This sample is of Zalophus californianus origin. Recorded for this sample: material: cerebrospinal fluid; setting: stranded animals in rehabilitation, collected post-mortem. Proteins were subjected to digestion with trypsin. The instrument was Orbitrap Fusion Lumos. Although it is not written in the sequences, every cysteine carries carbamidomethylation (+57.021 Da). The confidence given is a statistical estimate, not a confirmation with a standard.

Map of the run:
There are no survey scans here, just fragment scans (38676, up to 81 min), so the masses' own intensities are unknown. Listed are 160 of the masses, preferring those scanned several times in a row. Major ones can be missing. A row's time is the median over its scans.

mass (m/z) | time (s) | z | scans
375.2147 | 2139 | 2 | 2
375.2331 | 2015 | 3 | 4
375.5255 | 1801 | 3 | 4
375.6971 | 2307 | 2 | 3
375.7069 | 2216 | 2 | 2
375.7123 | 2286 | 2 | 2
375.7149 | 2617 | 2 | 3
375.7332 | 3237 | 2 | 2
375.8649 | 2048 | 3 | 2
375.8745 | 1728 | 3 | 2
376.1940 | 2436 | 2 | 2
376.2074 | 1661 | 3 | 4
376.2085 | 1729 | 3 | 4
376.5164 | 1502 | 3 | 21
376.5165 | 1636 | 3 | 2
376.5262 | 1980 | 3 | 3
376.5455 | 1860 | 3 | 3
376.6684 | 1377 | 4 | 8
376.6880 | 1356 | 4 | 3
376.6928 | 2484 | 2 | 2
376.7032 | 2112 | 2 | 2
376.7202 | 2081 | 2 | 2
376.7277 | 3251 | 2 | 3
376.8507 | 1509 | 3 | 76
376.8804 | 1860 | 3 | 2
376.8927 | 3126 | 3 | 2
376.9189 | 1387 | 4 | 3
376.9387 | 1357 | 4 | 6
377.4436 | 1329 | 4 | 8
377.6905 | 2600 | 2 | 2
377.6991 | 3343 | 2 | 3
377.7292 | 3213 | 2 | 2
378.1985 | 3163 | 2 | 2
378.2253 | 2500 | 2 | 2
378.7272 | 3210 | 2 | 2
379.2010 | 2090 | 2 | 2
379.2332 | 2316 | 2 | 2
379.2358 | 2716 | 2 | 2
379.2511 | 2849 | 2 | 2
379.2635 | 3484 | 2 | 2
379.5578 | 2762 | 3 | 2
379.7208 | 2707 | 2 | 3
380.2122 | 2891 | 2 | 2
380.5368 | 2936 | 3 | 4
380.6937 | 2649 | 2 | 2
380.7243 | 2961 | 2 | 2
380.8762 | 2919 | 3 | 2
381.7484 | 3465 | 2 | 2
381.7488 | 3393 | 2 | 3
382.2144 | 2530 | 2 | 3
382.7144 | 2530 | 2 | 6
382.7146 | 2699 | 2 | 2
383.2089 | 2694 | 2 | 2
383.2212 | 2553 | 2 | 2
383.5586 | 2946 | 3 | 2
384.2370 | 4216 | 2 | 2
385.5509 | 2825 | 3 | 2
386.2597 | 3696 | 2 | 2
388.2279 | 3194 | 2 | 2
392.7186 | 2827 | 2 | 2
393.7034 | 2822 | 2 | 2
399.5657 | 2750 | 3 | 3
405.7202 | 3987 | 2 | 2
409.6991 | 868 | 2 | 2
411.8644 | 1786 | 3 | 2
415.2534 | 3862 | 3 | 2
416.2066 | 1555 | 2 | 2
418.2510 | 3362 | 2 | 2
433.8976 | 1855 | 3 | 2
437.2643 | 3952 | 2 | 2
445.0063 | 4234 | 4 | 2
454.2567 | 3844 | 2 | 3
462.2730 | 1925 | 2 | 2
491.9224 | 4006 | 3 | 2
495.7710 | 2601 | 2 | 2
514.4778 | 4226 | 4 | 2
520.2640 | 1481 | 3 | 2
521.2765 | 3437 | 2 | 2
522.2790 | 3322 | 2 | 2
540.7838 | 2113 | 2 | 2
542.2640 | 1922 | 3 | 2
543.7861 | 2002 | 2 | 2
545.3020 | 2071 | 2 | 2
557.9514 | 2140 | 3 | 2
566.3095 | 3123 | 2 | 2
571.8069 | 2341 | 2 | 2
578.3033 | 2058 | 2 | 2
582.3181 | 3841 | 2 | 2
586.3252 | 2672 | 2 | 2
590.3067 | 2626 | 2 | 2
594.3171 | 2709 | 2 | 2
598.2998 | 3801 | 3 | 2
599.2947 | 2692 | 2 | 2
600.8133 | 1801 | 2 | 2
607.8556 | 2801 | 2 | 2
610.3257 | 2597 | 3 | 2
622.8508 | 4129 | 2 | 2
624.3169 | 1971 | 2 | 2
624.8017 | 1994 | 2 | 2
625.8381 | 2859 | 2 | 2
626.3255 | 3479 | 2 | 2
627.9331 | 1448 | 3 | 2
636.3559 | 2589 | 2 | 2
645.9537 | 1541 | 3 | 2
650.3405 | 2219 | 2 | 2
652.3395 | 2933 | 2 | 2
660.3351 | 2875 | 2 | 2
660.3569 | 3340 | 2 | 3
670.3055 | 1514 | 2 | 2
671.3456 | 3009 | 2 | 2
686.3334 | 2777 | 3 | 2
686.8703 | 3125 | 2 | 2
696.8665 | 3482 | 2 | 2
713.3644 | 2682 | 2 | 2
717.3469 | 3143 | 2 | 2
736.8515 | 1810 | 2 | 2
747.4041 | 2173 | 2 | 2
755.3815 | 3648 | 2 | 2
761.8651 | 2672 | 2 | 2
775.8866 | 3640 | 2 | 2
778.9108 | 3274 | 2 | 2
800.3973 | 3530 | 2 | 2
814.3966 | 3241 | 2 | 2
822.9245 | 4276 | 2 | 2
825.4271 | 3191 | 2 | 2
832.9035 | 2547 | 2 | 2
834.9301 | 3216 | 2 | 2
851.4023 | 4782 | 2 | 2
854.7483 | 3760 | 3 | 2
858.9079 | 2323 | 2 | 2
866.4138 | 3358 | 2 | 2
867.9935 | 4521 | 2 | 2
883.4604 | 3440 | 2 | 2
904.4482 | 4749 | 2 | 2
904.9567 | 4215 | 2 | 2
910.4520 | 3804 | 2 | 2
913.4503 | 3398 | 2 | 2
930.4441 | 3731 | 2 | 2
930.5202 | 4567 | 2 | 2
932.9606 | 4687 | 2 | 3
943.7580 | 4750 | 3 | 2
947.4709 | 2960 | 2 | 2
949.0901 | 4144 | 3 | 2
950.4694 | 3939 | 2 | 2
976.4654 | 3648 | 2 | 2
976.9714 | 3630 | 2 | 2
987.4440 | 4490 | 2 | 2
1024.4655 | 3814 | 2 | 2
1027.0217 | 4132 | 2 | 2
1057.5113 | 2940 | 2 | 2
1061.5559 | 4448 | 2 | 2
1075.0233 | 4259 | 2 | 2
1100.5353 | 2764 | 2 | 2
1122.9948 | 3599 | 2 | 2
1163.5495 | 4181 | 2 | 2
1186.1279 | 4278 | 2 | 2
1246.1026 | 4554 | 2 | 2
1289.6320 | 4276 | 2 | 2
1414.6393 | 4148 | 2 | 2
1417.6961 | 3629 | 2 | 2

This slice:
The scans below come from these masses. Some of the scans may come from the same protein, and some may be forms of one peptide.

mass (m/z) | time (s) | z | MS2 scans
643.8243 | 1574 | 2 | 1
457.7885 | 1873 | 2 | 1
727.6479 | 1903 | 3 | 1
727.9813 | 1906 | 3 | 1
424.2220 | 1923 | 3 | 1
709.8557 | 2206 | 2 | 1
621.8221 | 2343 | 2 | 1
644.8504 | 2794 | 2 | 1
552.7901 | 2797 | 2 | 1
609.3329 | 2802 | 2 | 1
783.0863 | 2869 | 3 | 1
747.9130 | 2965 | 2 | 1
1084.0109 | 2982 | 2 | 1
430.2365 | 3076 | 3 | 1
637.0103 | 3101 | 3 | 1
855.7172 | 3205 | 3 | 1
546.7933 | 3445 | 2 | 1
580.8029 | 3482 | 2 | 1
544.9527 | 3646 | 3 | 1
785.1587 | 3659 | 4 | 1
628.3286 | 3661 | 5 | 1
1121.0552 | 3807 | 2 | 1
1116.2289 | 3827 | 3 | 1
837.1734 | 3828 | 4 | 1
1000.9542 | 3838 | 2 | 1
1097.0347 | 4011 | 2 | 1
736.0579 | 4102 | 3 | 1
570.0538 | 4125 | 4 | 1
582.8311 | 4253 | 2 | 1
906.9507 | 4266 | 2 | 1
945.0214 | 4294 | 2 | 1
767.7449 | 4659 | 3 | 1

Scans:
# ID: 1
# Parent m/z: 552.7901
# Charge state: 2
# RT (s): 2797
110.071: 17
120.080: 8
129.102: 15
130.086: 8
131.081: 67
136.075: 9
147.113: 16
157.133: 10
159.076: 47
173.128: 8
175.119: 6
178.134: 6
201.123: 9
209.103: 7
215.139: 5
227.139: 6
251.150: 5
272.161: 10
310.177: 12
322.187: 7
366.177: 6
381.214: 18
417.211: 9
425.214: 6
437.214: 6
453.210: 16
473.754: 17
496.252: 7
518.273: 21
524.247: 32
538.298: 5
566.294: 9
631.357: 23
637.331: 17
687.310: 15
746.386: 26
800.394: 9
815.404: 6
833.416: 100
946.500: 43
Fragment matches: 110.071 -> imm(H), 129.102 -> y1-H2O, 130.086 -> y1-NH3, 131.081 -> a2, 136.075 -> imm(Y), 147.113 -> y1, 159.076 -> b2, 173.128 -> LS-CO internal, 201.123 -> LS internal, 209.103 -> HA internal, 251.150 -> LH internal, 272.161 -> b3, 310.177 -> y2, 322.187 -> LHA internal, 366.177 -> DLH internal, 381.214 -> y3, 417.211 -> y7++, 437.214 -> DLHA internal, 453.210 -> SDLH internal, 473.754 -> y8++, 518.273 -> y4, 631.357 -> y5, 746.386 -> y6, 815.404 -> y7-H2O, 833.416 -> y7, 946.500 -> y8
Top candidate: SALSDLHAYK (prob. 0.99)

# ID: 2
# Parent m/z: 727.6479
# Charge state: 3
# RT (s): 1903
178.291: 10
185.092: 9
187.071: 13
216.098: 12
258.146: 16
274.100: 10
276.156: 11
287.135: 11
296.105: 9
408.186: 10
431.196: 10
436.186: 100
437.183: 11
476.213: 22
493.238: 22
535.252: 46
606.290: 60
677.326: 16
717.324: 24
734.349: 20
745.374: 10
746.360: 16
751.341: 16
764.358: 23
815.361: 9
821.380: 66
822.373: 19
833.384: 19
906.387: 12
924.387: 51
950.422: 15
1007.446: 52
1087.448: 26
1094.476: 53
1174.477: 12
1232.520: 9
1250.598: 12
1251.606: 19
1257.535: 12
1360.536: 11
Fragment matches: 185.092 -> PS internal, 187.071 -> GE internal, 216.098 -> SQ internal, 258.146 -> y2-H2O, 274.100 -> SGE internal, 276.156 -> y2, 287.135 -> b5-NH3++, 436.186 -> y3, 476.213 -> b4-NH3, 493.238 -> b4, 535.252 -> y4, 606.290 -> y5, 677.326 -> b6, 717.324 -> y6-NH3, 734.349 -> y6, 764.358 -> b7, 821.380 -> y7, 906.387 -> b8-H2O, 924.387 -> b8, 950.422 -> y8, 1007.446 -> y9, 1087.448 -> b9, 1094.476 -> y10, 1174.477 -> b10, 1257.535 -> y11, 1360.536 -> b12
Top candidate: KYSNPSSCYSGESQAVCEK (prob. 0.99)

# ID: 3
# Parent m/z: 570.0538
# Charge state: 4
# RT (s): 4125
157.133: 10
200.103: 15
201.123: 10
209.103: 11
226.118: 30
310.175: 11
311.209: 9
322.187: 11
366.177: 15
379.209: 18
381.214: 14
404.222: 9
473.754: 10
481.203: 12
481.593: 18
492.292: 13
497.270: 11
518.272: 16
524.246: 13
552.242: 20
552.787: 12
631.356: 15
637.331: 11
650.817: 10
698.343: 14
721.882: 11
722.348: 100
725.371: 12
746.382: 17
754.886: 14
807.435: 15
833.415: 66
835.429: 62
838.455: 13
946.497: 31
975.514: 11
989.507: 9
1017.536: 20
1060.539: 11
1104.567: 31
Relative to scan 1, the neutral mass is about 1172.62 Da heavier. Shared peaks include scan 1's y2, y3, y4, y5, y6, y7, y8 and y8++.
Fragment matches: 201.123 -> LS internal, 209.103 -> AH internal, 226.118 -> PGA internal, 310.175 -> y2, 322.187 -> AHI internal, 366.177 -> HID internal, 379.209 -> b4, 381.214 -> y3, 473.754 -> y8++, 481.203 -> HIDD internal, 481.593 -> y14+++, 492.292 -> b5, 497.270 -> PGALSA internal, 518.272 -> y4, 552.787 -> y10++, 631.356 -> y5, 721.882 -> y14++, 722.348 -> b7, 746.382 -> y6, 807.435 -> a8, 833.415 -> y7, 835.429 -> b8, 946.497 -> y8, 975.514 -> b20-H2O++, 989.507 -> b10, 1017.536 -> y9, 1060.539 -> b11, 1104.567 -> y10
Top candidate: AVAHIDDLPGALSALSDLHAYK (prob. 0.99)

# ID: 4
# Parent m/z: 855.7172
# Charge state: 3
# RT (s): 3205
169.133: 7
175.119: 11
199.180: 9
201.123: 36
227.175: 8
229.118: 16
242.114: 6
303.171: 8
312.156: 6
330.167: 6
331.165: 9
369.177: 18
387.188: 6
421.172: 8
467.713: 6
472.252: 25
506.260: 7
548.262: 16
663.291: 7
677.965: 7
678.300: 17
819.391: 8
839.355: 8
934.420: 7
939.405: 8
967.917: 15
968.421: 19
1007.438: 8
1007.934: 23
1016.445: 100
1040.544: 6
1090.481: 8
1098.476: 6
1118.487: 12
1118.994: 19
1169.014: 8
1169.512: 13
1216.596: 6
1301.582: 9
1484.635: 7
Fragment matches: 175.119 -> y1, 201.123 -> a2, 229.118 -> b2, 242.114 -> PGS internal, 312.156 -> b3-H2O, 330.167 -> b3, 369.177 -> b4-H2O, 387.188 -> b4, 467.713 -> y7++, 548.262 -> y4, 663.291 -> y5, 819.391 -> y6, 839.355 -> y13++, 934.420 -> y7, 939.405 -> y15++, 967.917 -> y16++, 968.421 -> y16++ M+1, 1007.438 -> y17-H2O++, 1007.934 -> y17-NH3++, 1016.445 -> y17++, 1118.487 -> y19++, 1118.994 -> y19++ M+1, 1169.014 -> y20++, 1169.512 -> y20++ M+1
Top candidate: DLTGFPGSLNQQEEDDRDCVNR (prob. 0.99)

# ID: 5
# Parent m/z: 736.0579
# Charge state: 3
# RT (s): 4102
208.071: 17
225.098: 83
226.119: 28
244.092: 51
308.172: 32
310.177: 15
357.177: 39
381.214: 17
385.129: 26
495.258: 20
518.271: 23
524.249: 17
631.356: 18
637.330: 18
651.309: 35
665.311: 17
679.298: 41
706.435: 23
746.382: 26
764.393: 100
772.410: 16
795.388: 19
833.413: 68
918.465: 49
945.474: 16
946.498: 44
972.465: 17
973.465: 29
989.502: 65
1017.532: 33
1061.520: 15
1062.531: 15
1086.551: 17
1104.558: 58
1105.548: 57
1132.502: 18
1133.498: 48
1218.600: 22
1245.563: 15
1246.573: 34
Compared with scan 3, the neutral mass is about 71.03 Da lighter. The peaks in common include scan 3's y3, y4, y5, y6, y7, y8, y9 and y10. Moved by the same mass: that scan's b4 to 308.172 (b3 here), b7 to 651.309 (b6 here), b8 to 764.393 (b7 here), b10 to 918.465 (b9 here), b11 to 989.502 (b10 here).
Fragment matches: 226.119 -> PGA internal, 308.172 -> b3, 310.177 -> y2, 381.214 -> y3, 495.258 -> b10++, 518.271 -> y4, 631.356 -> y5, 651.309 -> b6, 746.382 -> y6, 764.393 -> b7, 833.413 -> y7, 918.465 -> b9, 946.498 -> y8, 989.502 -> b10, 1017.532 -> y9, 1086.551 -> y10-H2O, 1104.558 -> y10
Top candidate: VAHIDDLPGALSALSDLHAYK (prob. 0.99)

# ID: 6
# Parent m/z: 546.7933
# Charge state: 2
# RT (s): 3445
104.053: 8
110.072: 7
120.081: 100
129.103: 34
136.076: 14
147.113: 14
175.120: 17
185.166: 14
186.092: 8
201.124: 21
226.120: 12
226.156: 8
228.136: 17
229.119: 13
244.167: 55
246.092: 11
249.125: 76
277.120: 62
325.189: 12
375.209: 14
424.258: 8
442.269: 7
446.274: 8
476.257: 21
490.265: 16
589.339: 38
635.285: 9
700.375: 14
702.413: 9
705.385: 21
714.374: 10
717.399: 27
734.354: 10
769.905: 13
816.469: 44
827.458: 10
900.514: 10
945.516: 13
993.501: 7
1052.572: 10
Fragment matches: 104.053 -> imm(M), 120.081 -> imm(F), 129.103 -> y1-H2O, 147.113 -> y1, 201.124 -> EV-CO internal, 226.156 -> y2-H2O, 228.136 -> VQ internal, 229.119 -> EV internal, 244.167 -> y2, 249.125 -> a2, 277.120 -> b2, 375.209 -> y3, 442.269 -> VQIT internal, 476.257 -> y4, 589.339 -> y5, 700.375 -> b6-H2O, 717.399 -> y6, 816.469 -> y7, 945.516 -> y8
Top candidate: FEVQITMPK (prob. 0.99)

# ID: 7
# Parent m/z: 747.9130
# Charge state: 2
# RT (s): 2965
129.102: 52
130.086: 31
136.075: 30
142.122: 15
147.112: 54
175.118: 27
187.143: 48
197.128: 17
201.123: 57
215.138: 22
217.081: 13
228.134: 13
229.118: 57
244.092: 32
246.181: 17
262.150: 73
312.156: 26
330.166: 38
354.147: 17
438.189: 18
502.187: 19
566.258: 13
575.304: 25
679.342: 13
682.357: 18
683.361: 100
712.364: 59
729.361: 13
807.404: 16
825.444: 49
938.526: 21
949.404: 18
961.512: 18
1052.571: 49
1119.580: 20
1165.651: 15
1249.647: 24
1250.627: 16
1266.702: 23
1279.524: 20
Fragment matches: 129.102 -> y1-H2O, 130.086 -> y1-NH3, 147.112 -> y1, 187.143 -> TL-CO internal, 197.128 -> TL-H2O internal, 201.123 -> a2, 215.138 -> TL internal, 228.134 -> LN internal, 229.118 -> b2, 246.181 -> y2, 312.156 -> b3-H2O, 330.166 -> b3, 575.304 -> y5, 712.364 -> y6, 825.444 -> y7, 938.526 -> y8, 1052.571 -> y9, 1165.651 -> y10, 1249.647 -> b11, 1266.702 -> y11
Top candidate: VETLNLLHEEAVK (prob. 0.99)

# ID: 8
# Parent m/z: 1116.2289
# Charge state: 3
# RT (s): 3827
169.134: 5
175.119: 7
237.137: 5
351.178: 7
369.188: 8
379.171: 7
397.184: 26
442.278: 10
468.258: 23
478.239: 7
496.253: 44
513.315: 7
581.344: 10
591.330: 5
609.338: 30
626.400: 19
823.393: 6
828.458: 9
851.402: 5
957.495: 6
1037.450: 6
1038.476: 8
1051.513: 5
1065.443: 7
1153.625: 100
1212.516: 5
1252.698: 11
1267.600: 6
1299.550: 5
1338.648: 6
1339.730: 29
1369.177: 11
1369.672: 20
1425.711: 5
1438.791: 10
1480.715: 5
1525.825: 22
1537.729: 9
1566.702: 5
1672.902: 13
Fragment matches: 175.119 -> y1, 237.137 -> HV internal, 369.188 -> a4, 379.171 -> b4-H2O, 397.184 -> b4, 442.278 -> y4, 468.258 -> a5, 478.239 -> b5-H2O, 496.253 -> b5, 513.315 -> y5, 581.344 -> a6, 591.330 -> b6-H2O, 609.338 -> b6, 626.400 -> y6, 828.458 -> y8, 957.495 -> y9, 1038.476 -> b20-H2O++, 1153.625 -> y11, 1252.698 -> y12, 1339.730 -> y13, 1369.177 -> y26++, 1369.672 -> y26++ M+1, 1425.711 -> y27++, 1438.791 -> y14, 1525.825 -> y15, 1672.902 -> y16
Top candidate: TGTHVLPVEQGDMNGHFSVSVPVESDIAPVAR at M+1 (prob. 0.90)

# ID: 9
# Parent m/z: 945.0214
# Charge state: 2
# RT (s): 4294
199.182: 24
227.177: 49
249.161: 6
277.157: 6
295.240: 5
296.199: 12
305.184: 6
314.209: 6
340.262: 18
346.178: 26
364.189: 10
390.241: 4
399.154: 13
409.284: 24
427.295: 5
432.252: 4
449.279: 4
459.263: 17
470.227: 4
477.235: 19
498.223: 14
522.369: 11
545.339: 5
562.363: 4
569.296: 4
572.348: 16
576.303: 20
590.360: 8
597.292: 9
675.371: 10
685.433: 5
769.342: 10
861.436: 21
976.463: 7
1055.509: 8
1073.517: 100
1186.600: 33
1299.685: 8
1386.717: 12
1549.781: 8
Fragment matches: 199.182 -> a2, 227.177 -> b2, 249.161 -> IY-CO internal, 277.157 -> IY internal, 296.199 -> SIL-H2O internal, 305.184 -> y3, 314.209 -> SIL internal, 340.262 -> b3, 346.178 -> IYS-H2O internal, 364.189 -> IYS internal, 390.241 -> LIY internal, 399.154 -> PDGE internal, 477.235 -> y5, 498.223 -> PDGEV internal, 562.363 -> a5, 572.348 -> b5-H2O, 576.303 -> y6, 590.360 -> b5, 597.292 -> PDGEVV internal, 675.371 -> y7, 685.433 -> b6-H2O, 861.436 -> y9, 976.463 -> y10, 1055.509 -> y11-H2O, 1073.517 -> y11, 1186.600 -> y12, 1299.685 -> y13, 1386.717 -> y14, 1549.781 -> y15
Top candidate: LLIYSILPDGEVVGDSAK (prob. 0.99)

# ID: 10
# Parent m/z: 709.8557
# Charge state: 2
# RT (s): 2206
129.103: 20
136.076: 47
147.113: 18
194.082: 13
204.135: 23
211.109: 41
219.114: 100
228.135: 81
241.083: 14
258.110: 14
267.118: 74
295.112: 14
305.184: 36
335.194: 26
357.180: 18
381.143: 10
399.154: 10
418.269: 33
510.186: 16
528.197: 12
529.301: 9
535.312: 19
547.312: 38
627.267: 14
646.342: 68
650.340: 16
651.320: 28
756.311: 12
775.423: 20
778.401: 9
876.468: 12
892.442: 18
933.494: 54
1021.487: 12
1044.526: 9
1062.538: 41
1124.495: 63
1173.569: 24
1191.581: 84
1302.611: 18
Fragment matches: 129.103 -> y1-H2O, 147.113 -> y1, 204.135 -> y2, 211.109 -> b2-NH3, 228.135 -> b2, 258.110 -> QE internal, 305.184 -> y3, 357.180 -> b3, 418.269 -> y4, 529.301 -> y5-H2O, 547.312 -> y5, 627.267 -> b6-NH3, 651.320 -> y12-H2O++, 756.311 -> b7-NH3, 775.423 -> y7, 876.468 -> y8, 933.494 -> y9, 1044.526 -> y10-H2O, 1062.538 -> y10, 1173.569 -> y11-H2O, 1191.581 -> y11, 1302.611 -> y12-NH3
Top candidate: VQEEGTEVELTGK (prob. 0.99)

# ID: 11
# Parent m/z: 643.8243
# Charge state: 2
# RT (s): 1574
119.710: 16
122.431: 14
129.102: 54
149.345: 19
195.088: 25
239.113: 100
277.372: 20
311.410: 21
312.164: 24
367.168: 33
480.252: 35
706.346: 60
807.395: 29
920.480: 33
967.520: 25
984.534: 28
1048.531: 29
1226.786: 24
Fragment matches: 129.102 -> y1-H2O, 239.113 -> b2, 367.168 -> b3, 480.252 -> b4, 706.346 -> y6, 807.395 -> b7, 920.480 -> y8, 984.534 -> y9-CH4SO, 1048.531 -> y9
Top candidate: THQLTPEVM(+15.99)SK (prob. 0.99)

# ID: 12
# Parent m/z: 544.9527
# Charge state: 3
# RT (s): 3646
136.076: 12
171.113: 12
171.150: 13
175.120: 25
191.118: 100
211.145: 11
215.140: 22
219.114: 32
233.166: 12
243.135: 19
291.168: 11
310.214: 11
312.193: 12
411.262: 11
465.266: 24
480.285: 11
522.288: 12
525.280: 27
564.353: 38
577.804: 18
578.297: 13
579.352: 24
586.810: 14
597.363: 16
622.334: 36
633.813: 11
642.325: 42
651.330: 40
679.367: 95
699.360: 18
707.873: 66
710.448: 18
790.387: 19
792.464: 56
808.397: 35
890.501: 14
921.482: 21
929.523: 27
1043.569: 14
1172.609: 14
Fragment matches: 136.076 -> imm(Y), 175.120 -> y1, 191.118 -> a2, 215.140 -> LE-CO internal, 219.114 -> b2, 243.135 -> LE internal, 465.266 -> y7++, 522.288 -> y8++, 564.353 -> y4, 577.804 -> y9-H2O++, 578.297 -> y9-NH3++, 586.810 -> y9++, 642.325 -> y10-H2O++, 651.330 -> y10++, 699.360 -> y11-NH3++, 707.873 -> y11++, 792.464 -> y6, 929.523 -> y7, 1043.569 -> y8, 1172.609 -> y9
Top candidate: AFLEENHLDYIIR (prob. 0.99)
Probable second peptide in the scan: TPLVSVLLEGPPHSGK (3+, m/z 544.31): 291.168 -> y3, 312.193 -> b3, 411.262 -> b4, 525.280 -> y5, 597.363 -> b6, 622.334 -> y6, 710.448 -> b7, 808.397 -> y8, 921.482 -> y9

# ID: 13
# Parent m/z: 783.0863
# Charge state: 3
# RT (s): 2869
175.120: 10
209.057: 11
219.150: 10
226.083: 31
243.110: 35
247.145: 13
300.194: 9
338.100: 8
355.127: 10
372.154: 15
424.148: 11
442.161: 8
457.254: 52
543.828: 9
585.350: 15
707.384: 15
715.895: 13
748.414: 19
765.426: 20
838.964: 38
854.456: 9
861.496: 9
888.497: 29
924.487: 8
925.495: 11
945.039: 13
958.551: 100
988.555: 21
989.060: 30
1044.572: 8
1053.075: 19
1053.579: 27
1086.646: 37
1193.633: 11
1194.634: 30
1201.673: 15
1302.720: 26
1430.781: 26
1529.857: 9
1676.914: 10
Fragment matches: 175.120 -> y1, 219.150 -> VF-CO internal, 226.083 -> b2-NH3, 243.110 -> b2, 247.145 -> VF internal, 300.194 -> SLV internal, 355.127 -> b3-NH3, 372.154 -> b3, 442.161 -> b4-NH3, 457.254 -> y4, 543.828 -> y9++, 585.350 -> y5, 707.384 -> y12-NH3++, 715.895 -> y12++, 748.414 -> y6, 765.426 -> y13++, 838.964 -> y14++, 861.496 -> y7, 888.497 -> y15++, 945.039 -> y16++, 958.551 -> y8, 988.555 -> y17++, 989.060 -> y17++ M+1, 1044.572 -> y18-NH3++, 1053.075 -> y18++, 1053.579 -> y18++ M+1, 1086.646 -> y9, 1201.673 -> y10, 1302.720 -> y11, 1430.781 -> y12, 1529.857 -> y13, 1676.914 -> y14
Top candidate: NQESLVFVQTDKPIYKPGQR (prob. 0.99)

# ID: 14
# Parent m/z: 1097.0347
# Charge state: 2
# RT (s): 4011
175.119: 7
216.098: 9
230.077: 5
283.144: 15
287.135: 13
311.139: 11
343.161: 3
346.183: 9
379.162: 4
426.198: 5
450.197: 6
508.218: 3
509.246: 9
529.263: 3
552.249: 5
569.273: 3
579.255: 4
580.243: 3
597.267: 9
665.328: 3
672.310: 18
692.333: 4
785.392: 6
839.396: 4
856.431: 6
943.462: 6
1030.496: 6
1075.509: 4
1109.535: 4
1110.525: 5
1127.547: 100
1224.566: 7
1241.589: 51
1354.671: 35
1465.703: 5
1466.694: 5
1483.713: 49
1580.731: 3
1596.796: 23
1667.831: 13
Fragment matches: 175.119 -> y1, 216.098 -> SQ internal, 283.144 -> a2, 287.135 -> SQA internal, 311.139 -> b2, 343.161 -> PSSA internal, 346.183 -> y3, 379.162 -> YSQ internal, 450.197 -> YSQA internal, 508.218 -> b4-H2O, 509.246 -> y4, 569.273 -> a5, 579.255 -> b5-H2O, 580.243 -> b5-NH3, 597.267 -> b5, 672.310 -> y5, 692.333 -> b6-H2O, 785.392 -> y6, 839.396 -> b7, 856.431 -> y7, 943.462 -> y8, 1030.496 -> y9, 1109.535 -> y10-H2O, 1110.525 -> y10-NH3, 1127.547 -> y10, 1224.566 -> y11-NH3, 1241.589 -> y11, 1354.671 -> y12, 1465.703 -> y13-H2O, 1466.694 -> y13-NH3, 1483.713 -> y13, 1596.796 -> y14, 1667.831 -> y15
Top candidate: FYSQAIELNPSSAIYYGNR (prob. 0.99)

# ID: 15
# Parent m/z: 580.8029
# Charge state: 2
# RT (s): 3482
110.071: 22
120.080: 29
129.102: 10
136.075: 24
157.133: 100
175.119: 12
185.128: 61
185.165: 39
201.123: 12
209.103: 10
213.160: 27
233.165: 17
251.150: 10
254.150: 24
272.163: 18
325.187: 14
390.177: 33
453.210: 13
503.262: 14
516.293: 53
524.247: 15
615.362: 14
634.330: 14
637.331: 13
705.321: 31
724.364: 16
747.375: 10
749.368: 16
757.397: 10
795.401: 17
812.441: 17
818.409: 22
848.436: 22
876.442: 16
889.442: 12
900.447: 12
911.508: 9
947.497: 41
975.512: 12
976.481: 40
Fragment matches: 110.071 -> imm(H), 136.075 -> imm(Y), 157.133 -> a2, 185.128 -> b2, 201.123 -> LS internal, 209.103 -> HA internal, 251.150 -> LH internal, 254.150 -> b3-H2O, 272.163 -> b3, 325.187 -> b4-H2O, 390.177 -> y3, 453.210 -> SDLH internal, 503.262 -> y4, 705.321 -> y6, 818.409 -> y7, 889.442 -> y8, 976.481 -> y9
Top candidate: ALSALSDLHAY (prob. 0.99)

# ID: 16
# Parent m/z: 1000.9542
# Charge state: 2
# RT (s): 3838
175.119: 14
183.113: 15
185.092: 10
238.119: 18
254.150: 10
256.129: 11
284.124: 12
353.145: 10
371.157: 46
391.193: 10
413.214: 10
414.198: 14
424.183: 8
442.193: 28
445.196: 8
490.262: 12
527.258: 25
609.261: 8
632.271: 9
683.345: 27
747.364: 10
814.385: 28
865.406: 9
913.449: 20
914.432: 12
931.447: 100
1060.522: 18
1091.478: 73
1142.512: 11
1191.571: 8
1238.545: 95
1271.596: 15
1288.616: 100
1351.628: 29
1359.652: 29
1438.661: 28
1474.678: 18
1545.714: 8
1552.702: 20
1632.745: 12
Fragment matches: 175.119 -> y1, 185.092 -> PS internal, 284.124 -> b3-H2O, 391.193 -> y3, 442.193 -> PSGAE internal, 445.196 -> EVSE internal, 490.262 -> y4, 632.271 -> b6-H2O, 747.364 -> y7, 931.447 -> y9, 1091.478 -> y10, 1238.545 -> y11, 1351.628 -> y12, 1438.661 -> y13, 1552.702 -> y14
Top candidate: EATFNSLFCPSGAEVSER (prob. 0.99)

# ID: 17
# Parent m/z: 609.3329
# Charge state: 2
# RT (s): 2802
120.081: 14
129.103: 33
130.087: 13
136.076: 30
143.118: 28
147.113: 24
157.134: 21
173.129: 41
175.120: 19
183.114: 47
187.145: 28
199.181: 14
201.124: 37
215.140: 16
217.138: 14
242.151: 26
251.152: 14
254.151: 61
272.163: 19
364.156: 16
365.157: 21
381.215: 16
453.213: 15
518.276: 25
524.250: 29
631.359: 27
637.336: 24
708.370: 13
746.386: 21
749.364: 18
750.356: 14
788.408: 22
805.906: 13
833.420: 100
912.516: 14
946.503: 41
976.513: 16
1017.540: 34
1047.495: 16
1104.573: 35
Compared with scan 1, this peptide measures about 113.09 Da heavier. Shared peaks include scan 1's y1, y3, y4, y5, y6, y7 and y8. Moved by the same mass: that scan's b2 to 272.163 (b3 here).
Fragment matches: 129.103 -> y1-H2O, 130.087 -> y1-NH3, 136.076 -> imm(Y), 147.113 -> y1, 173.129 -> a2, 183.114 -> b2-H2O, 201.124 -> b2, 251.152 -> LH internal, 254.151 -> b3-H2O, 272.163 -> b3, 381.215 -> y3, 453.213 -> SDLH internal, 518.276 -> y4, 631.359 -> y5, 746.386 -> y6, 833.420 -> y7, 946.503 -> y8, 1017.540 -> y9, 1104.573 -> y10
Top candidate: LSALSDLHAYK (prob. 0.99)

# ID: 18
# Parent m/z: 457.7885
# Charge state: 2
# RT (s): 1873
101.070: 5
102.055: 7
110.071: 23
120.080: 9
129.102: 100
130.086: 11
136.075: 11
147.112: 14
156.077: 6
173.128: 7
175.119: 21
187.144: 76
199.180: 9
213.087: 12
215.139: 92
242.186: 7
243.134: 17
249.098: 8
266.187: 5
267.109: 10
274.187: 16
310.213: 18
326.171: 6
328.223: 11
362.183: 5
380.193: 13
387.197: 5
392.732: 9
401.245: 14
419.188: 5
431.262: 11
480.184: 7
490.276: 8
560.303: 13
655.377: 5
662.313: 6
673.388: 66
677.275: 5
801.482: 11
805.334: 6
Fragment matches: 102.055 -> imm(E), 129.102 -> y1-H2O, 130.086 -> y1-NH3, 147.112 -> y1, 242.186 -> b2, 392.732 -> y7-NH3++, 401.245 -> y7++, 431.262 -> y4, 560.303 -> y5, 655.377 -> b6, 673.388 -> y6, 801.482 -> y7
Top candidate: LKLENGLK (prob. 0.99)
Probable second peptide in the scan: EHLVLATEKQEEEDR (4+, m/z 457.23): 175.119 -> y1, 267.109 -> b2, 380.193 -> b3, 419.188 -> y3, 677.275 -> y5, 805.334 -> y6

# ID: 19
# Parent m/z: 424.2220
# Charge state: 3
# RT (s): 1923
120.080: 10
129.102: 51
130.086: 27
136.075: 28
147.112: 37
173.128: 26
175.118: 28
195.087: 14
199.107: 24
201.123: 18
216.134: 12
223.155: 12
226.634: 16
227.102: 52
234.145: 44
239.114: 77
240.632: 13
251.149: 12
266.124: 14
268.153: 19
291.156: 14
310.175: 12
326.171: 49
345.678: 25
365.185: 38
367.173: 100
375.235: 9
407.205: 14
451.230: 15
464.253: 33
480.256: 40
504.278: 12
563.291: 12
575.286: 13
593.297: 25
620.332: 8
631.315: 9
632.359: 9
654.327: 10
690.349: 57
Compared with scan 11, this peptide measures about 15.99 Da lighter. The peaks in common include that scan's b2, b3 and b4. Shifted by that mass: that scan's y6 to 690.349.
Fragment matches: 129.102 -> y1-H2O, 130.086 -> y1-NH3, 147.112 -> y1, 199.107 -> TP internal, 216.134 -> y2-H2O, 227.102 -> PE internal, 234.145 -> y2, 239.114 -> b2, 240.632 -> b4++, 266.124 -> HQ internal, 291.156 -> b5++, 326.171 -> PEV internal, 345.678 -> y6++, 365.185 -> y3, 367.173 -> b3, 464.253 -> y4, 480.256 -> b4, 563.291 -> b5-H2O, 575.286 -> y5-H2O, 593.297 -> y5, 690.349 -> y6
Top candidate: THQLTPEVMSK (prob. 0.99)

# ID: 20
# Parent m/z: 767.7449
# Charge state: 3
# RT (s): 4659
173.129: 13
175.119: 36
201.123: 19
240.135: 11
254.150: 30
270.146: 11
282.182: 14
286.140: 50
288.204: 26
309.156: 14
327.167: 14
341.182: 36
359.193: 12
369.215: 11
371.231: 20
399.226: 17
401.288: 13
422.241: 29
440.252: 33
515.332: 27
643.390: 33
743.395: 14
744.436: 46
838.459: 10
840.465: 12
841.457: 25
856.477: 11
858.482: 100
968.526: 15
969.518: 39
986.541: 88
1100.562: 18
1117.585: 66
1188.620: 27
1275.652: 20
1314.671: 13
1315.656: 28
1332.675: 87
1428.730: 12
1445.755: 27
Fragment matches: 173.129 -> SI-CO internal, 175.119 -> y1, 201.123 -> SI internal, 254.150 -> b3-H2O, 286.140 -> LGD internal, 288.204 -> y2, 341.182 -> b4-H2O, 359.193 -> b4, 371.231 -> ILGS internal, 399.226 -> LGDI internal, 401.288 -> y3, 440.252 -> b5-H2O, 515.332 -> y4, 643.390 -> y5, 743.395 -> b8, 744.436 -> y6, 840.465 -> y7-H2O, 841.457 -> y7-NH3, 856.477 -> b9, 858.482 -> y7, 968.526 -> y8-H2O, 969.518 -> y8-NH3, 986.541 -> y8, 1100.562 -> y9-NH3, 1117.585 -> y9, 1188.620 -> y10, 1275.652 -> y11, 1314.671 -> y12-H2O, 1315.656 -> y12-NH3, 1332.675 -> y12, 1428.730 -> y13-NH3, 1445.755 -> y13
Top candidate: ASISVLGDILGSAMQNTQNLLR (prob. 0.99)

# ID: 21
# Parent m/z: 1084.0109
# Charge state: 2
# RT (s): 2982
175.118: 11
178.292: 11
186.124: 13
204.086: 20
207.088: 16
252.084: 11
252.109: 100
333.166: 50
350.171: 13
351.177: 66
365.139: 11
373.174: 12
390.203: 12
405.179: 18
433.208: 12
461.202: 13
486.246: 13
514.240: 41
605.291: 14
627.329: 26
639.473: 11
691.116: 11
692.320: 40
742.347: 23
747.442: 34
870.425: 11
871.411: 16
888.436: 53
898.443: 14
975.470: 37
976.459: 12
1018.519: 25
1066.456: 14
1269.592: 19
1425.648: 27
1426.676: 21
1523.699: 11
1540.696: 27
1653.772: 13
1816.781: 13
Fragment matches: 252.109 -> b2, 333.166 -> b3-H2O, 351.177 -> b3, 373.174 -> y3-NH3, 390.203 -> y3, 486.246 -> a4, 514.240 -> b4, 605.291 -> y5, 627.329 -> b5, 692.320 -> y6, 742.347 -> b6, 870.425 -> y8-H2O, 871.411 -> y8-NH3, 888.436 -> y8, 898.443 -> b8, 975.470 -> y9, 1269.592 -> y11, 1425.648 -> y13, 1540.696 -> y14, 1653.772 -> y15
Top candidate: HNVYIN(+0.98)GVMYSPVSNTNEK (prob. 0.99)

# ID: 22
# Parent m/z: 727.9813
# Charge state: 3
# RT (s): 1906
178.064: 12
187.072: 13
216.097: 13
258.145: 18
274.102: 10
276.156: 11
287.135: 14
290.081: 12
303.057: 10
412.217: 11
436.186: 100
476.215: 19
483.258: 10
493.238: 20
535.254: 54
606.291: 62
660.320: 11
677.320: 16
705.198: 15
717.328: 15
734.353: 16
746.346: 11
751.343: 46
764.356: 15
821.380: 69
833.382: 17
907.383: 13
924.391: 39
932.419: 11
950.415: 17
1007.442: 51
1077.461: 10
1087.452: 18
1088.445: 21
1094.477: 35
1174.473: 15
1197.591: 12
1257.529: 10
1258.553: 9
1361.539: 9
Fragment matches: 187.072 -> GE internal, 216.097 -> SQ internal, 258.145 -> y2-H2O, 274.102 -> SGE internal, 276.156 -> y2, 287.135 -> b5-NH3++, 290.081 -> CE internal, 436.186 -> y3, 476.215 -> b4-NH3, 493.238 -> b4, 535.254 -> y4, 606.291 -> y5, 677.320 -> b6, 717.328 -> y6-NH3, 734.353 -> y6, 746.346 -> b7-H2O, 764.356 -> b7, 821.380 -> y7, 924.391 -> b8, 932.419 -> y8-H2O, 950.415 -> y8, 1007.442 -> y9, 1077.461 -> y10-NH3, 1087.452 -> b9, 1094.477 -> y10, 1174.473 -> b10, 1257.529 -> y11
Top candidate: KYSNPSSCYSGESQAVCEK at M+1 (prob. 0.99)

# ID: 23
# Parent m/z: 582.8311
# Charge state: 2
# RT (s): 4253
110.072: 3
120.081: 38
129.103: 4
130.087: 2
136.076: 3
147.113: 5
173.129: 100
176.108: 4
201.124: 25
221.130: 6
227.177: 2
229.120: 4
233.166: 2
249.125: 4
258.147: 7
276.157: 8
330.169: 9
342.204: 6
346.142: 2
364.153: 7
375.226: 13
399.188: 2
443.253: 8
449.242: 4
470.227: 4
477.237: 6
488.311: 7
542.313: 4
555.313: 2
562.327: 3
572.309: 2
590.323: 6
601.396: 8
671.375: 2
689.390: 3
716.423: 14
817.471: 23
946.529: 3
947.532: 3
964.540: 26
Fragment matches: 120.081 -> imm(F), 129.103 -> y1-H2O, 130.087 -> y1-NH3, 147.113 -> y1, 173.129 -> a2, 201.124 -> b2, 221.130 -> FT-CO internal, 227.177 -> LL internal, 229.120 -> DL internal, 249.125 -> FT internal, 258.147 -> y2-H2O, 276.157 -> y2, 330.169 -> TDL internal, 342.204 -> DLL internal, 346.142 -> FTD-H2O internal, 364.153 -> FTD internal, 375.226 -> y3, 443.253 -> TDLL internal, 449.242 -> b4, 477.237 -> LFTD internal, 488.311 -> y4, 601.396 -> y5, 716.423 -> y6, 817.471 -> y7, 946.529 -> y8-H2O, 947.532 -> y8-H2O M+1, 964.540 -> y8
Top candidate: SLFTDLLVEK (prob. 0.99)

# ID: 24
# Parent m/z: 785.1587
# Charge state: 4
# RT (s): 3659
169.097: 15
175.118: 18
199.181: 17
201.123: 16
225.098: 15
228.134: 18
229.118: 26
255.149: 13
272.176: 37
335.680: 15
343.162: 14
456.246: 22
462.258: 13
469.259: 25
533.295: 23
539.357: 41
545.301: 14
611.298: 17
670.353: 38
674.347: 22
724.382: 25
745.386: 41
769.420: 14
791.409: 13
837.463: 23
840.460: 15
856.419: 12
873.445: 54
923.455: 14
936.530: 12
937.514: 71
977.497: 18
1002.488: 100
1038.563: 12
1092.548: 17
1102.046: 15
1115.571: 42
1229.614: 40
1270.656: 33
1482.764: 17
Fragment matches: 199.181 -> a2, 335.680 -> y6++, 462.258 -> y4, 469.259 -> y9++, 533.295 -> y5, 611.298 -> b5, 670.353 -> y6, 724.382 -> b6, 769.420 -> y7, 837.463 -> b7, 840.460 -> y8, 936.530 -> b8, 937.514 -> y9, 1038.563 -> y10, 1092.548 -> y20-H2O++, 1482.764 -> y14
Top candidate: LLSHCLLVTLACHHPAEFTPAVHASLDK (prob. 0.90)

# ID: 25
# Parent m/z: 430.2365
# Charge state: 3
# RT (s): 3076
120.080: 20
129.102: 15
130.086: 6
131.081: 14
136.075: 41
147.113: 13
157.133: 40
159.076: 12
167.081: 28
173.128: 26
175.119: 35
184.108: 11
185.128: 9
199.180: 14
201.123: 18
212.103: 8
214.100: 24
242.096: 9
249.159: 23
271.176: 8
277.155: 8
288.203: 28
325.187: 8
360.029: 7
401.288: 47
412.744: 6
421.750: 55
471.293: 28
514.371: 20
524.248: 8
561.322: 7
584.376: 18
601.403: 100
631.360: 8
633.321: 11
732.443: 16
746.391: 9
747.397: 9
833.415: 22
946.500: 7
Against scan 17, this peptide measures about 71.04 Da heavier. The peaks in common include scan 17's y1, y5, y6, y7 and y8.
Fragment matches: 129.102 -> y1-H2O, 130.086 -> y1-NH3, 136.075 -> imm(Y), 147.113 -> y1, 157.133 -> a2, 185.128 -> b2, 325.187 -> b4-H2O, 631.360 -> y5, 746.391 -> y6, 833.415 -> y7, 946.500 -> y8
Top candidate: ALSALSDLHAYK (prob. 0.99)

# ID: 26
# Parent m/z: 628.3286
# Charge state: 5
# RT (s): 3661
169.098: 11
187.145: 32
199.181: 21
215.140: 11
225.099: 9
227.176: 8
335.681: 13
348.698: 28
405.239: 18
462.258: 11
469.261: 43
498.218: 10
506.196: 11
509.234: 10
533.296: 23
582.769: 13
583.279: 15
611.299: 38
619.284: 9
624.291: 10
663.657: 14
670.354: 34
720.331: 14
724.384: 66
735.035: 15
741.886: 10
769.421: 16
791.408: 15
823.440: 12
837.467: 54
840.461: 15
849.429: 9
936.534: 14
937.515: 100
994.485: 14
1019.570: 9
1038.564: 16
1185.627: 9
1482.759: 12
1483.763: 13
The same neutral mass as scan 24, at another charge and at about the same time. Recurring here: that scan's y6, y6++, y7, y8, y9, y9++, y10 and y14.
Fragment matches: 169.098 -> PA internal, 187.145 -> TL-CO internal, 199.181 -> a2, 215.140 -> TL internal, 225.099 -> SH internal, 227.176 -> b2, 335.681 -> y6++, 462.258 -> y4, 469.261 -> y9++, 498.218 -> LSHC internal, 506.196 -> ACHH internal, 533.296 -> y5, 611.299 -> b5, 670.354 -> y6, 724.384 -> b6, 741.886 -> y14++, 769.421 -> y7, 837.467 -> b7, 840.461 -> y8, 936.534 -> b8, 937.515 -> y9, 994.485 -> y18++, 1019.570 -> b9-H2O, 1038.564 -> y10, 1185.627 -> y11, 1482.759 -> y14, 1483.763 -> y14 M+1
Top candidate: LLSHCLLVTLACHHPAEFTPAVHASLDK (prob. 0.99)

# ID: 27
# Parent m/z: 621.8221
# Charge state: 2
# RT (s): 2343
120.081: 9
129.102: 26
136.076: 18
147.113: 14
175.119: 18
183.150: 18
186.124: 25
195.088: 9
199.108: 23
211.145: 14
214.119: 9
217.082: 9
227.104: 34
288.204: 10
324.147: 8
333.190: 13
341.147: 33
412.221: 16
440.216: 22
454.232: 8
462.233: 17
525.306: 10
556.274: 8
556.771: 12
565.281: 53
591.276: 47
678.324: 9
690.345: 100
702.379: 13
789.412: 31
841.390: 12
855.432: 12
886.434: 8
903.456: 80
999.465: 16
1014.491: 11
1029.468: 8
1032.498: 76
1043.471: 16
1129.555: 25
Fragment matches: 175.119 -> y1, 183.150 -> a2, 186.124 -> NV-CO internal, 199.108 -> PE-CO internal, 211.145 -> b2, 214.119 -> NV internal, 217.082 -> ES internal, 227.104 -> PE internal, 333.190 -> y3, 341.147 -> PEN internal, 440.216 -> PENV internal, 454.232 -> b4, 462.233 -> y4, 556.274 -> y10-H2O++, 556.771 -> y10-NH3++, 565.281 -> y10++, 591.276 -> y5, 690.345 -> y6, 789.412 -> y7, 886.434 -> y8-NH3, 903.456 -> y8, 1014.491 -> y9-H2O, 1032.498 -> y9, 1129.555 -> y10
Top candidate: LPENVVEESAR (prob. 0.99)

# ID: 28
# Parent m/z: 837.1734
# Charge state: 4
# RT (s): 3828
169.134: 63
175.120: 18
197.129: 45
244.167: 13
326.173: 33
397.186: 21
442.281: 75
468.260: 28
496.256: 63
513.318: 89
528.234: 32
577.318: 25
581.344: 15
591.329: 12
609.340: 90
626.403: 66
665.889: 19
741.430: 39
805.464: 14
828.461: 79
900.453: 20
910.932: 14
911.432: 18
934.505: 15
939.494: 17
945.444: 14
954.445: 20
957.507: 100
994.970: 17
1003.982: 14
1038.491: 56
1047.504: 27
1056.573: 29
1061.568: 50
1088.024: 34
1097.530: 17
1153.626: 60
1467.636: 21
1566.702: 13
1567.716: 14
Fragment matches: 169.134 -> PV-CO internal, 175.120 -> y1, 197.129 -> PV internal, 326.173 -> PVE internal, 397.186 -> b4, 442.281 -> y4, 468.260 -> a5, 496.256 -> b5, 513.318 -> y5, 528.234 -> PVESD internal, 577.318 -> y11++, 581.344 -> a6, 591.329 -> b6-H2O, 609.340 -> b6, 626.403 -> y6, 741.430 -> y7, 805.464 -> b8, 828.461 -> y8, 910.932 -> b17++, 911.432 -> b17++ M+1, 934.505 -> b9, 939.494 -> y9-H2O, 945.444 -> b18-H2O++, 954.445 -> b18++, 957.507 -> y9, 994.970 -> b19-H2O++, 1003.982 -> b19++, 1038.491 -> b20-H2O++, 1047.504 -> b20++, 1056.573 -> y10, 1088.024 -> b21-H2O++, 1153.626 -> y11
Top candidate: TGTHVLPVEQGDMNGHFSVSVPVESDIAPVAR (prob. 0.99)

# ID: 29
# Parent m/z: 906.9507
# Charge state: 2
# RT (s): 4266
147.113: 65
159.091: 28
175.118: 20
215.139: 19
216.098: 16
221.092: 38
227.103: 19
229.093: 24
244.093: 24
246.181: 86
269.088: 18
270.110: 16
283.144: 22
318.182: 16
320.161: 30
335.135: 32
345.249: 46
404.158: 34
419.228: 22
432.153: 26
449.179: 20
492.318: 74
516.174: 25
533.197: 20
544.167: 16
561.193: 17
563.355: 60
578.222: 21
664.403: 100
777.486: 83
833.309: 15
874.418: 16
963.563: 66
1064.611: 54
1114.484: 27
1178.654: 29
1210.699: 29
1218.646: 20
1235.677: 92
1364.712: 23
Fragment matches: 147.113 -> y1, 159.091 -> imm(W), 215.139 -> LT internal, 216.098 -> NT internal, 221.092 -> b2, 229.093 -> NN internal, 244.093 -> NE internal, 246.181 -> y2, 318.182 -> AFV internal, 320.161 -> TAF internal, 335.135 -> b3, 345.249 -> y3, 419.228 -> TAFV internal, 432.153 -> b4-NH3, 449.179 -> b4, 492.318 -> y4, 561.193 -> b5-NH3, 563.355 -> y5, 578.222 -> b5, 664.403 -> y6, 777.486 -> y7, 833.309 -> b8-NH3, 963.563 -> y8, 1064.611 -> y9, 1178.654 -> y10, 1218.646 -> y11-NH3, 1235.677 -> y11, 1364.712 -> y12
Top candidate: YGNNEGNTWLTAFVVK (prob. 0.99)

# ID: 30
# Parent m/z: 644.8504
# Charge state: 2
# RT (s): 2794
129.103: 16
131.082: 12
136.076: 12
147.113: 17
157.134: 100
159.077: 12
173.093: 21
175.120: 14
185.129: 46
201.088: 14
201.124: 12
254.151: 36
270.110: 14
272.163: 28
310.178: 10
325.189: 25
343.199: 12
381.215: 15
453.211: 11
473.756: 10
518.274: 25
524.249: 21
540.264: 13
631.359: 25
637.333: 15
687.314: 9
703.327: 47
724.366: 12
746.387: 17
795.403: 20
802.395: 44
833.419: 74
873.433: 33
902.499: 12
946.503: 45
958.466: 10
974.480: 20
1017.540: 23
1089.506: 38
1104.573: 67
Same neutral mass as scan 25, in a different charge state, but 5 min earlier. Shared peaks include scan 25's b2, y1, y5, y6, y7 and y8.
Fragment matches: 129.103 -> y1-H2O, 131.082 -> SA-CO internal, 136.076 -> imm(Y), 147.113 -> y1, 157.134 -> a2, 159.077 -> SA internal, 185.129 -> b2, 201.124 -> LS internal, 254.151 -> b3-H2O, 272.163 -> b3, 310.178 -> y2, 325.189 -> b4-H2O, 343.199 -> b4, 381.215 -> y3, 453.211 -> SDLH internal, 473.756 -> y8++, 518.274 -> y4, 631.359 -> y5, 746.387 -> y6, 833.419 -> y7, 946.503 -> y8, 1017.540 -> y9, 1104.573 -> y10
Top candidate: ALSALSDLHAYK (prob. 0.99)

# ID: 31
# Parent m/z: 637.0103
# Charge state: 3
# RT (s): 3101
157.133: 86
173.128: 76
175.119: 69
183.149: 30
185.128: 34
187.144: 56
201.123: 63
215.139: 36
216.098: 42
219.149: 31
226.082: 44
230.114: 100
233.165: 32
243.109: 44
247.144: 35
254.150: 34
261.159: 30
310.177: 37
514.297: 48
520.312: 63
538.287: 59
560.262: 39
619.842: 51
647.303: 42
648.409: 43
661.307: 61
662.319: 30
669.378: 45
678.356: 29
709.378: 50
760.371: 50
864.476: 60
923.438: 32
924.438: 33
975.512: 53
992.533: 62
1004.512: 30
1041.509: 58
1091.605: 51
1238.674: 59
Relative to scan 13, the neutral mass is about 438.23 Da lighter. Recurring here: that scan's b2. Shifted by that mass: scan 13's y8 to 520.312 (y4 here), y9 to 648.409 (y5 here), y11 to 864.476 (y7 here), y12 to 992.533 (y8 here), y13 to 1091.605 (y9 here).
Fragment matches: 226.082 -> b2-NH3, 243.109 -> b2, 310.177 -> y2, 520.312 -> y4, 619.842 -> y10++, 648.409 -> y5, 669.378 -> y11++, 864.476 -> y7, 975.512 -> y8-NH3, 992.533 -> y8, 1091.605 -> y9, 1238.674 -> y10
Top candidate: NQESLVFVQTDKPIYK (prob. 0.99)

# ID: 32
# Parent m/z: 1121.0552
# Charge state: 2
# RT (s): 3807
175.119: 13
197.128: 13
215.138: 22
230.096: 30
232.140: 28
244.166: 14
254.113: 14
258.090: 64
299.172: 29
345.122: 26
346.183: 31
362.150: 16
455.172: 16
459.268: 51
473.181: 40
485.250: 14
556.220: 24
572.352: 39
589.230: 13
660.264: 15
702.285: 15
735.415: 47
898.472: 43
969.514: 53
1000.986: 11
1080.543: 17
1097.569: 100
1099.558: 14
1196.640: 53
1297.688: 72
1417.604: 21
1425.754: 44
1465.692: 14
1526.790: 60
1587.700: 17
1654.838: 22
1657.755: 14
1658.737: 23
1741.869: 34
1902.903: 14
Fragment matches: 175.119 -> y1, 215.138 -> a2, 230.096 -> PC-CO internal, 232.140 -> y2, 258.090 -> PC internal, 299.172 -> VQA internal, 345.122 -> PCS internal, 346.183 -> y3, 459.268 -> y4, 473.181 -> PCSQ internal, 572.352 -> y5, 702.285 -> PCSQTQ internal, 735.415 -> y6, 898.472 -> y7, 969.514 -> y8, 1080.543 -> y9-NH3, 1097.569 -> y9, 1196.640 -> y10, 1297.688 -> y11, 1425.754 -> y12, 1526.790 -> y13, 1654.838 -> y14, 1741.869 -> y15
Top candidate: ELPCSQTQTVQAYYILNGR (prob. 0.99)

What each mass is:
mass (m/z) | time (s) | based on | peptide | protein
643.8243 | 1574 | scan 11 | THQLTPEVM(+15.99)SK | Alpha-2-macroglobulin (A0A6J2D0A8)
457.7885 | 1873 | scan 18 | LKLENGLK | Alpha-2-macroglobulin (A0A6J2D0A8)
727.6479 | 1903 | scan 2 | KYSNPSSCYSGESQAVCEK | Alpha-2-macroglobulin (A0A6J2D0A8)
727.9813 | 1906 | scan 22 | KYSNPSSCYSGESQAVCEK at M+1 | Alpha-2-macroglobulin (A0A6J2D0A8)
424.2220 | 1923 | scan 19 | THQLTPEVMSK | Alpha-2-macroglobulin (A0A6J2D0A8)
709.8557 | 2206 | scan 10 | VQEEGTEVELTGK | Alpha-2-macroglobulin (A0A6J2D0A8)
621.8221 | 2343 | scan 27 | LPENVVEESAR | Alpha-2-macroglobulin (A0A6J2D0A8)
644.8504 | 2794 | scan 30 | ALSALSDLHAYK | HBA1 (or a close relative)
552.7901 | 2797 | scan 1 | SALSDLHAYK | HBA1 (or a close relative)
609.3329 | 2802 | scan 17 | LSALSDLHAYK | HBA1 (or a close relative)
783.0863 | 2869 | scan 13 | NQESLVFVQTDKPIYKPGQR | Alpha-2-macroglobulin (A0A6J2D0A8)
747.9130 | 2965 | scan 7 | VETLNLLHEEAVK | Alpha-2-macroglobulin (A0A6J2D0A8)
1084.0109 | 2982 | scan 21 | HNVYIN(+0.98)GVMYSPVSNTNEK | Alpha-2-macroglobulin (A0A6J2D0A8)
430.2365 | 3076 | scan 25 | ALSALSDLHAYK | HBA1 (or a close relative)
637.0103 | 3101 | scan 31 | NQESLVFVQTDKPIYK | Alpha-2-macroglobulin (A0A6J2D0A8)
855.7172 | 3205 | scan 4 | DLTGFPGSLNQQEEDDRDCVNR | Alpha-2-macroglobulin (A0A6J2D0A8)
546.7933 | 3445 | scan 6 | FEVQITMPK | Alpha-2-macroglobulin (A0A6J2D0A8)
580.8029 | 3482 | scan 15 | ALSALSDLHAY | HBA1 (or a close relative)
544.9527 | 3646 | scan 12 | AFLEENHLDYIIR | PPP5C
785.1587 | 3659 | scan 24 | LLSHCLLVTLACHHPAEFTPAVHASLDK | HBA1 (or a close relative)
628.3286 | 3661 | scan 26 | LLSHCLLVTLACHHPAEFTPAVHASLDK | HBA1 (or a close relative)
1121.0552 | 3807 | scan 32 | ELPCSQTQTVQAYYILNGR | Alpha-2-macroglobulin (A0A6J2D0A8)
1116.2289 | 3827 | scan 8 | TGTHVLPVEQGDMNGHFSVSVPVESDIAPVAR at M+1 | Alpha-2-macroglobulin (A0A6J2D0A8)
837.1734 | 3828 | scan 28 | TGTHVLPVEQGDMNGHFSVSVPVESDIAPVAR | Alpha-2-macroglobulin (A0A6J2D0A8)
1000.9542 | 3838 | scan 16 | EATFNSLFCPSGAEVSER | Alpha-2-macroglobulin (A0A6J2D0A8)
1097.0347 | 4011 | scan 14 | FYSQAIELNPSSAIYYGNR | PPP5C
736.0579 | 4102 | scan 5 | VAHIDDLPGALSALSDLHAYK | HBA1 (or a close relative)
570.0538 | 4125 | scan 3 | AVAHIDDLPGALSALSDLHAYK | HBA1 (or a close relative)
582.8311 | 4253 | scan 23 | SLFTDLLVEK | Alpha-2-macroglobulin (A0A6J2D0A8)
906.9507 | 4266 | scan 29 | YGNNEGNTWLTAFVVK | Alpha-2-macroglobulin (A0A6J2D0A8)
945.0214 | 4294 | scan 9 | LLIYSILPDGEVVGDSAK | Alpha-2-macroglobulin (A0A6J2D0A8)
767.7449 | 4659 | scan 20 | ASISVLGDILGSAMQNTQNLLR | Alpha-2-macroglobulin (A0A6J2D0A8)

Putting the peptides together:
- Scans 1, 3, 5, 15, 17, 24, 25, 26 and 30: 7 peptides of Hemoglobin subunit alpha (HBA1, A0A6J2EM93). These scans cover residues 70-91 and 101-128 of its 142 residues.
- Scans 2, 4, 6, 7, 8, 9, 10, 11, 13, 16, 18, 19, 20, 21, 22, 23, 27, 28, 29, 31 and 32: 18 peptides of Alpha-2-macroglobulin (LOC113922167, A0A6J2D0A8). These scans cover residues 72-81, 124-143, 181-188, 229-237, 271-289, 326-338, 467-485, 508-557, 626-666, 914-931, 936-968, 994-1004, 1033-1048 and 1165-1177 of its 1480 residues.
- Scans 12 and 14: 2 peptides of Serine/threonine-protein phosphatase (PPP5C, A0A6J2F2A9). These scans cover residues 50-68 and 413-425 of its 499 residues.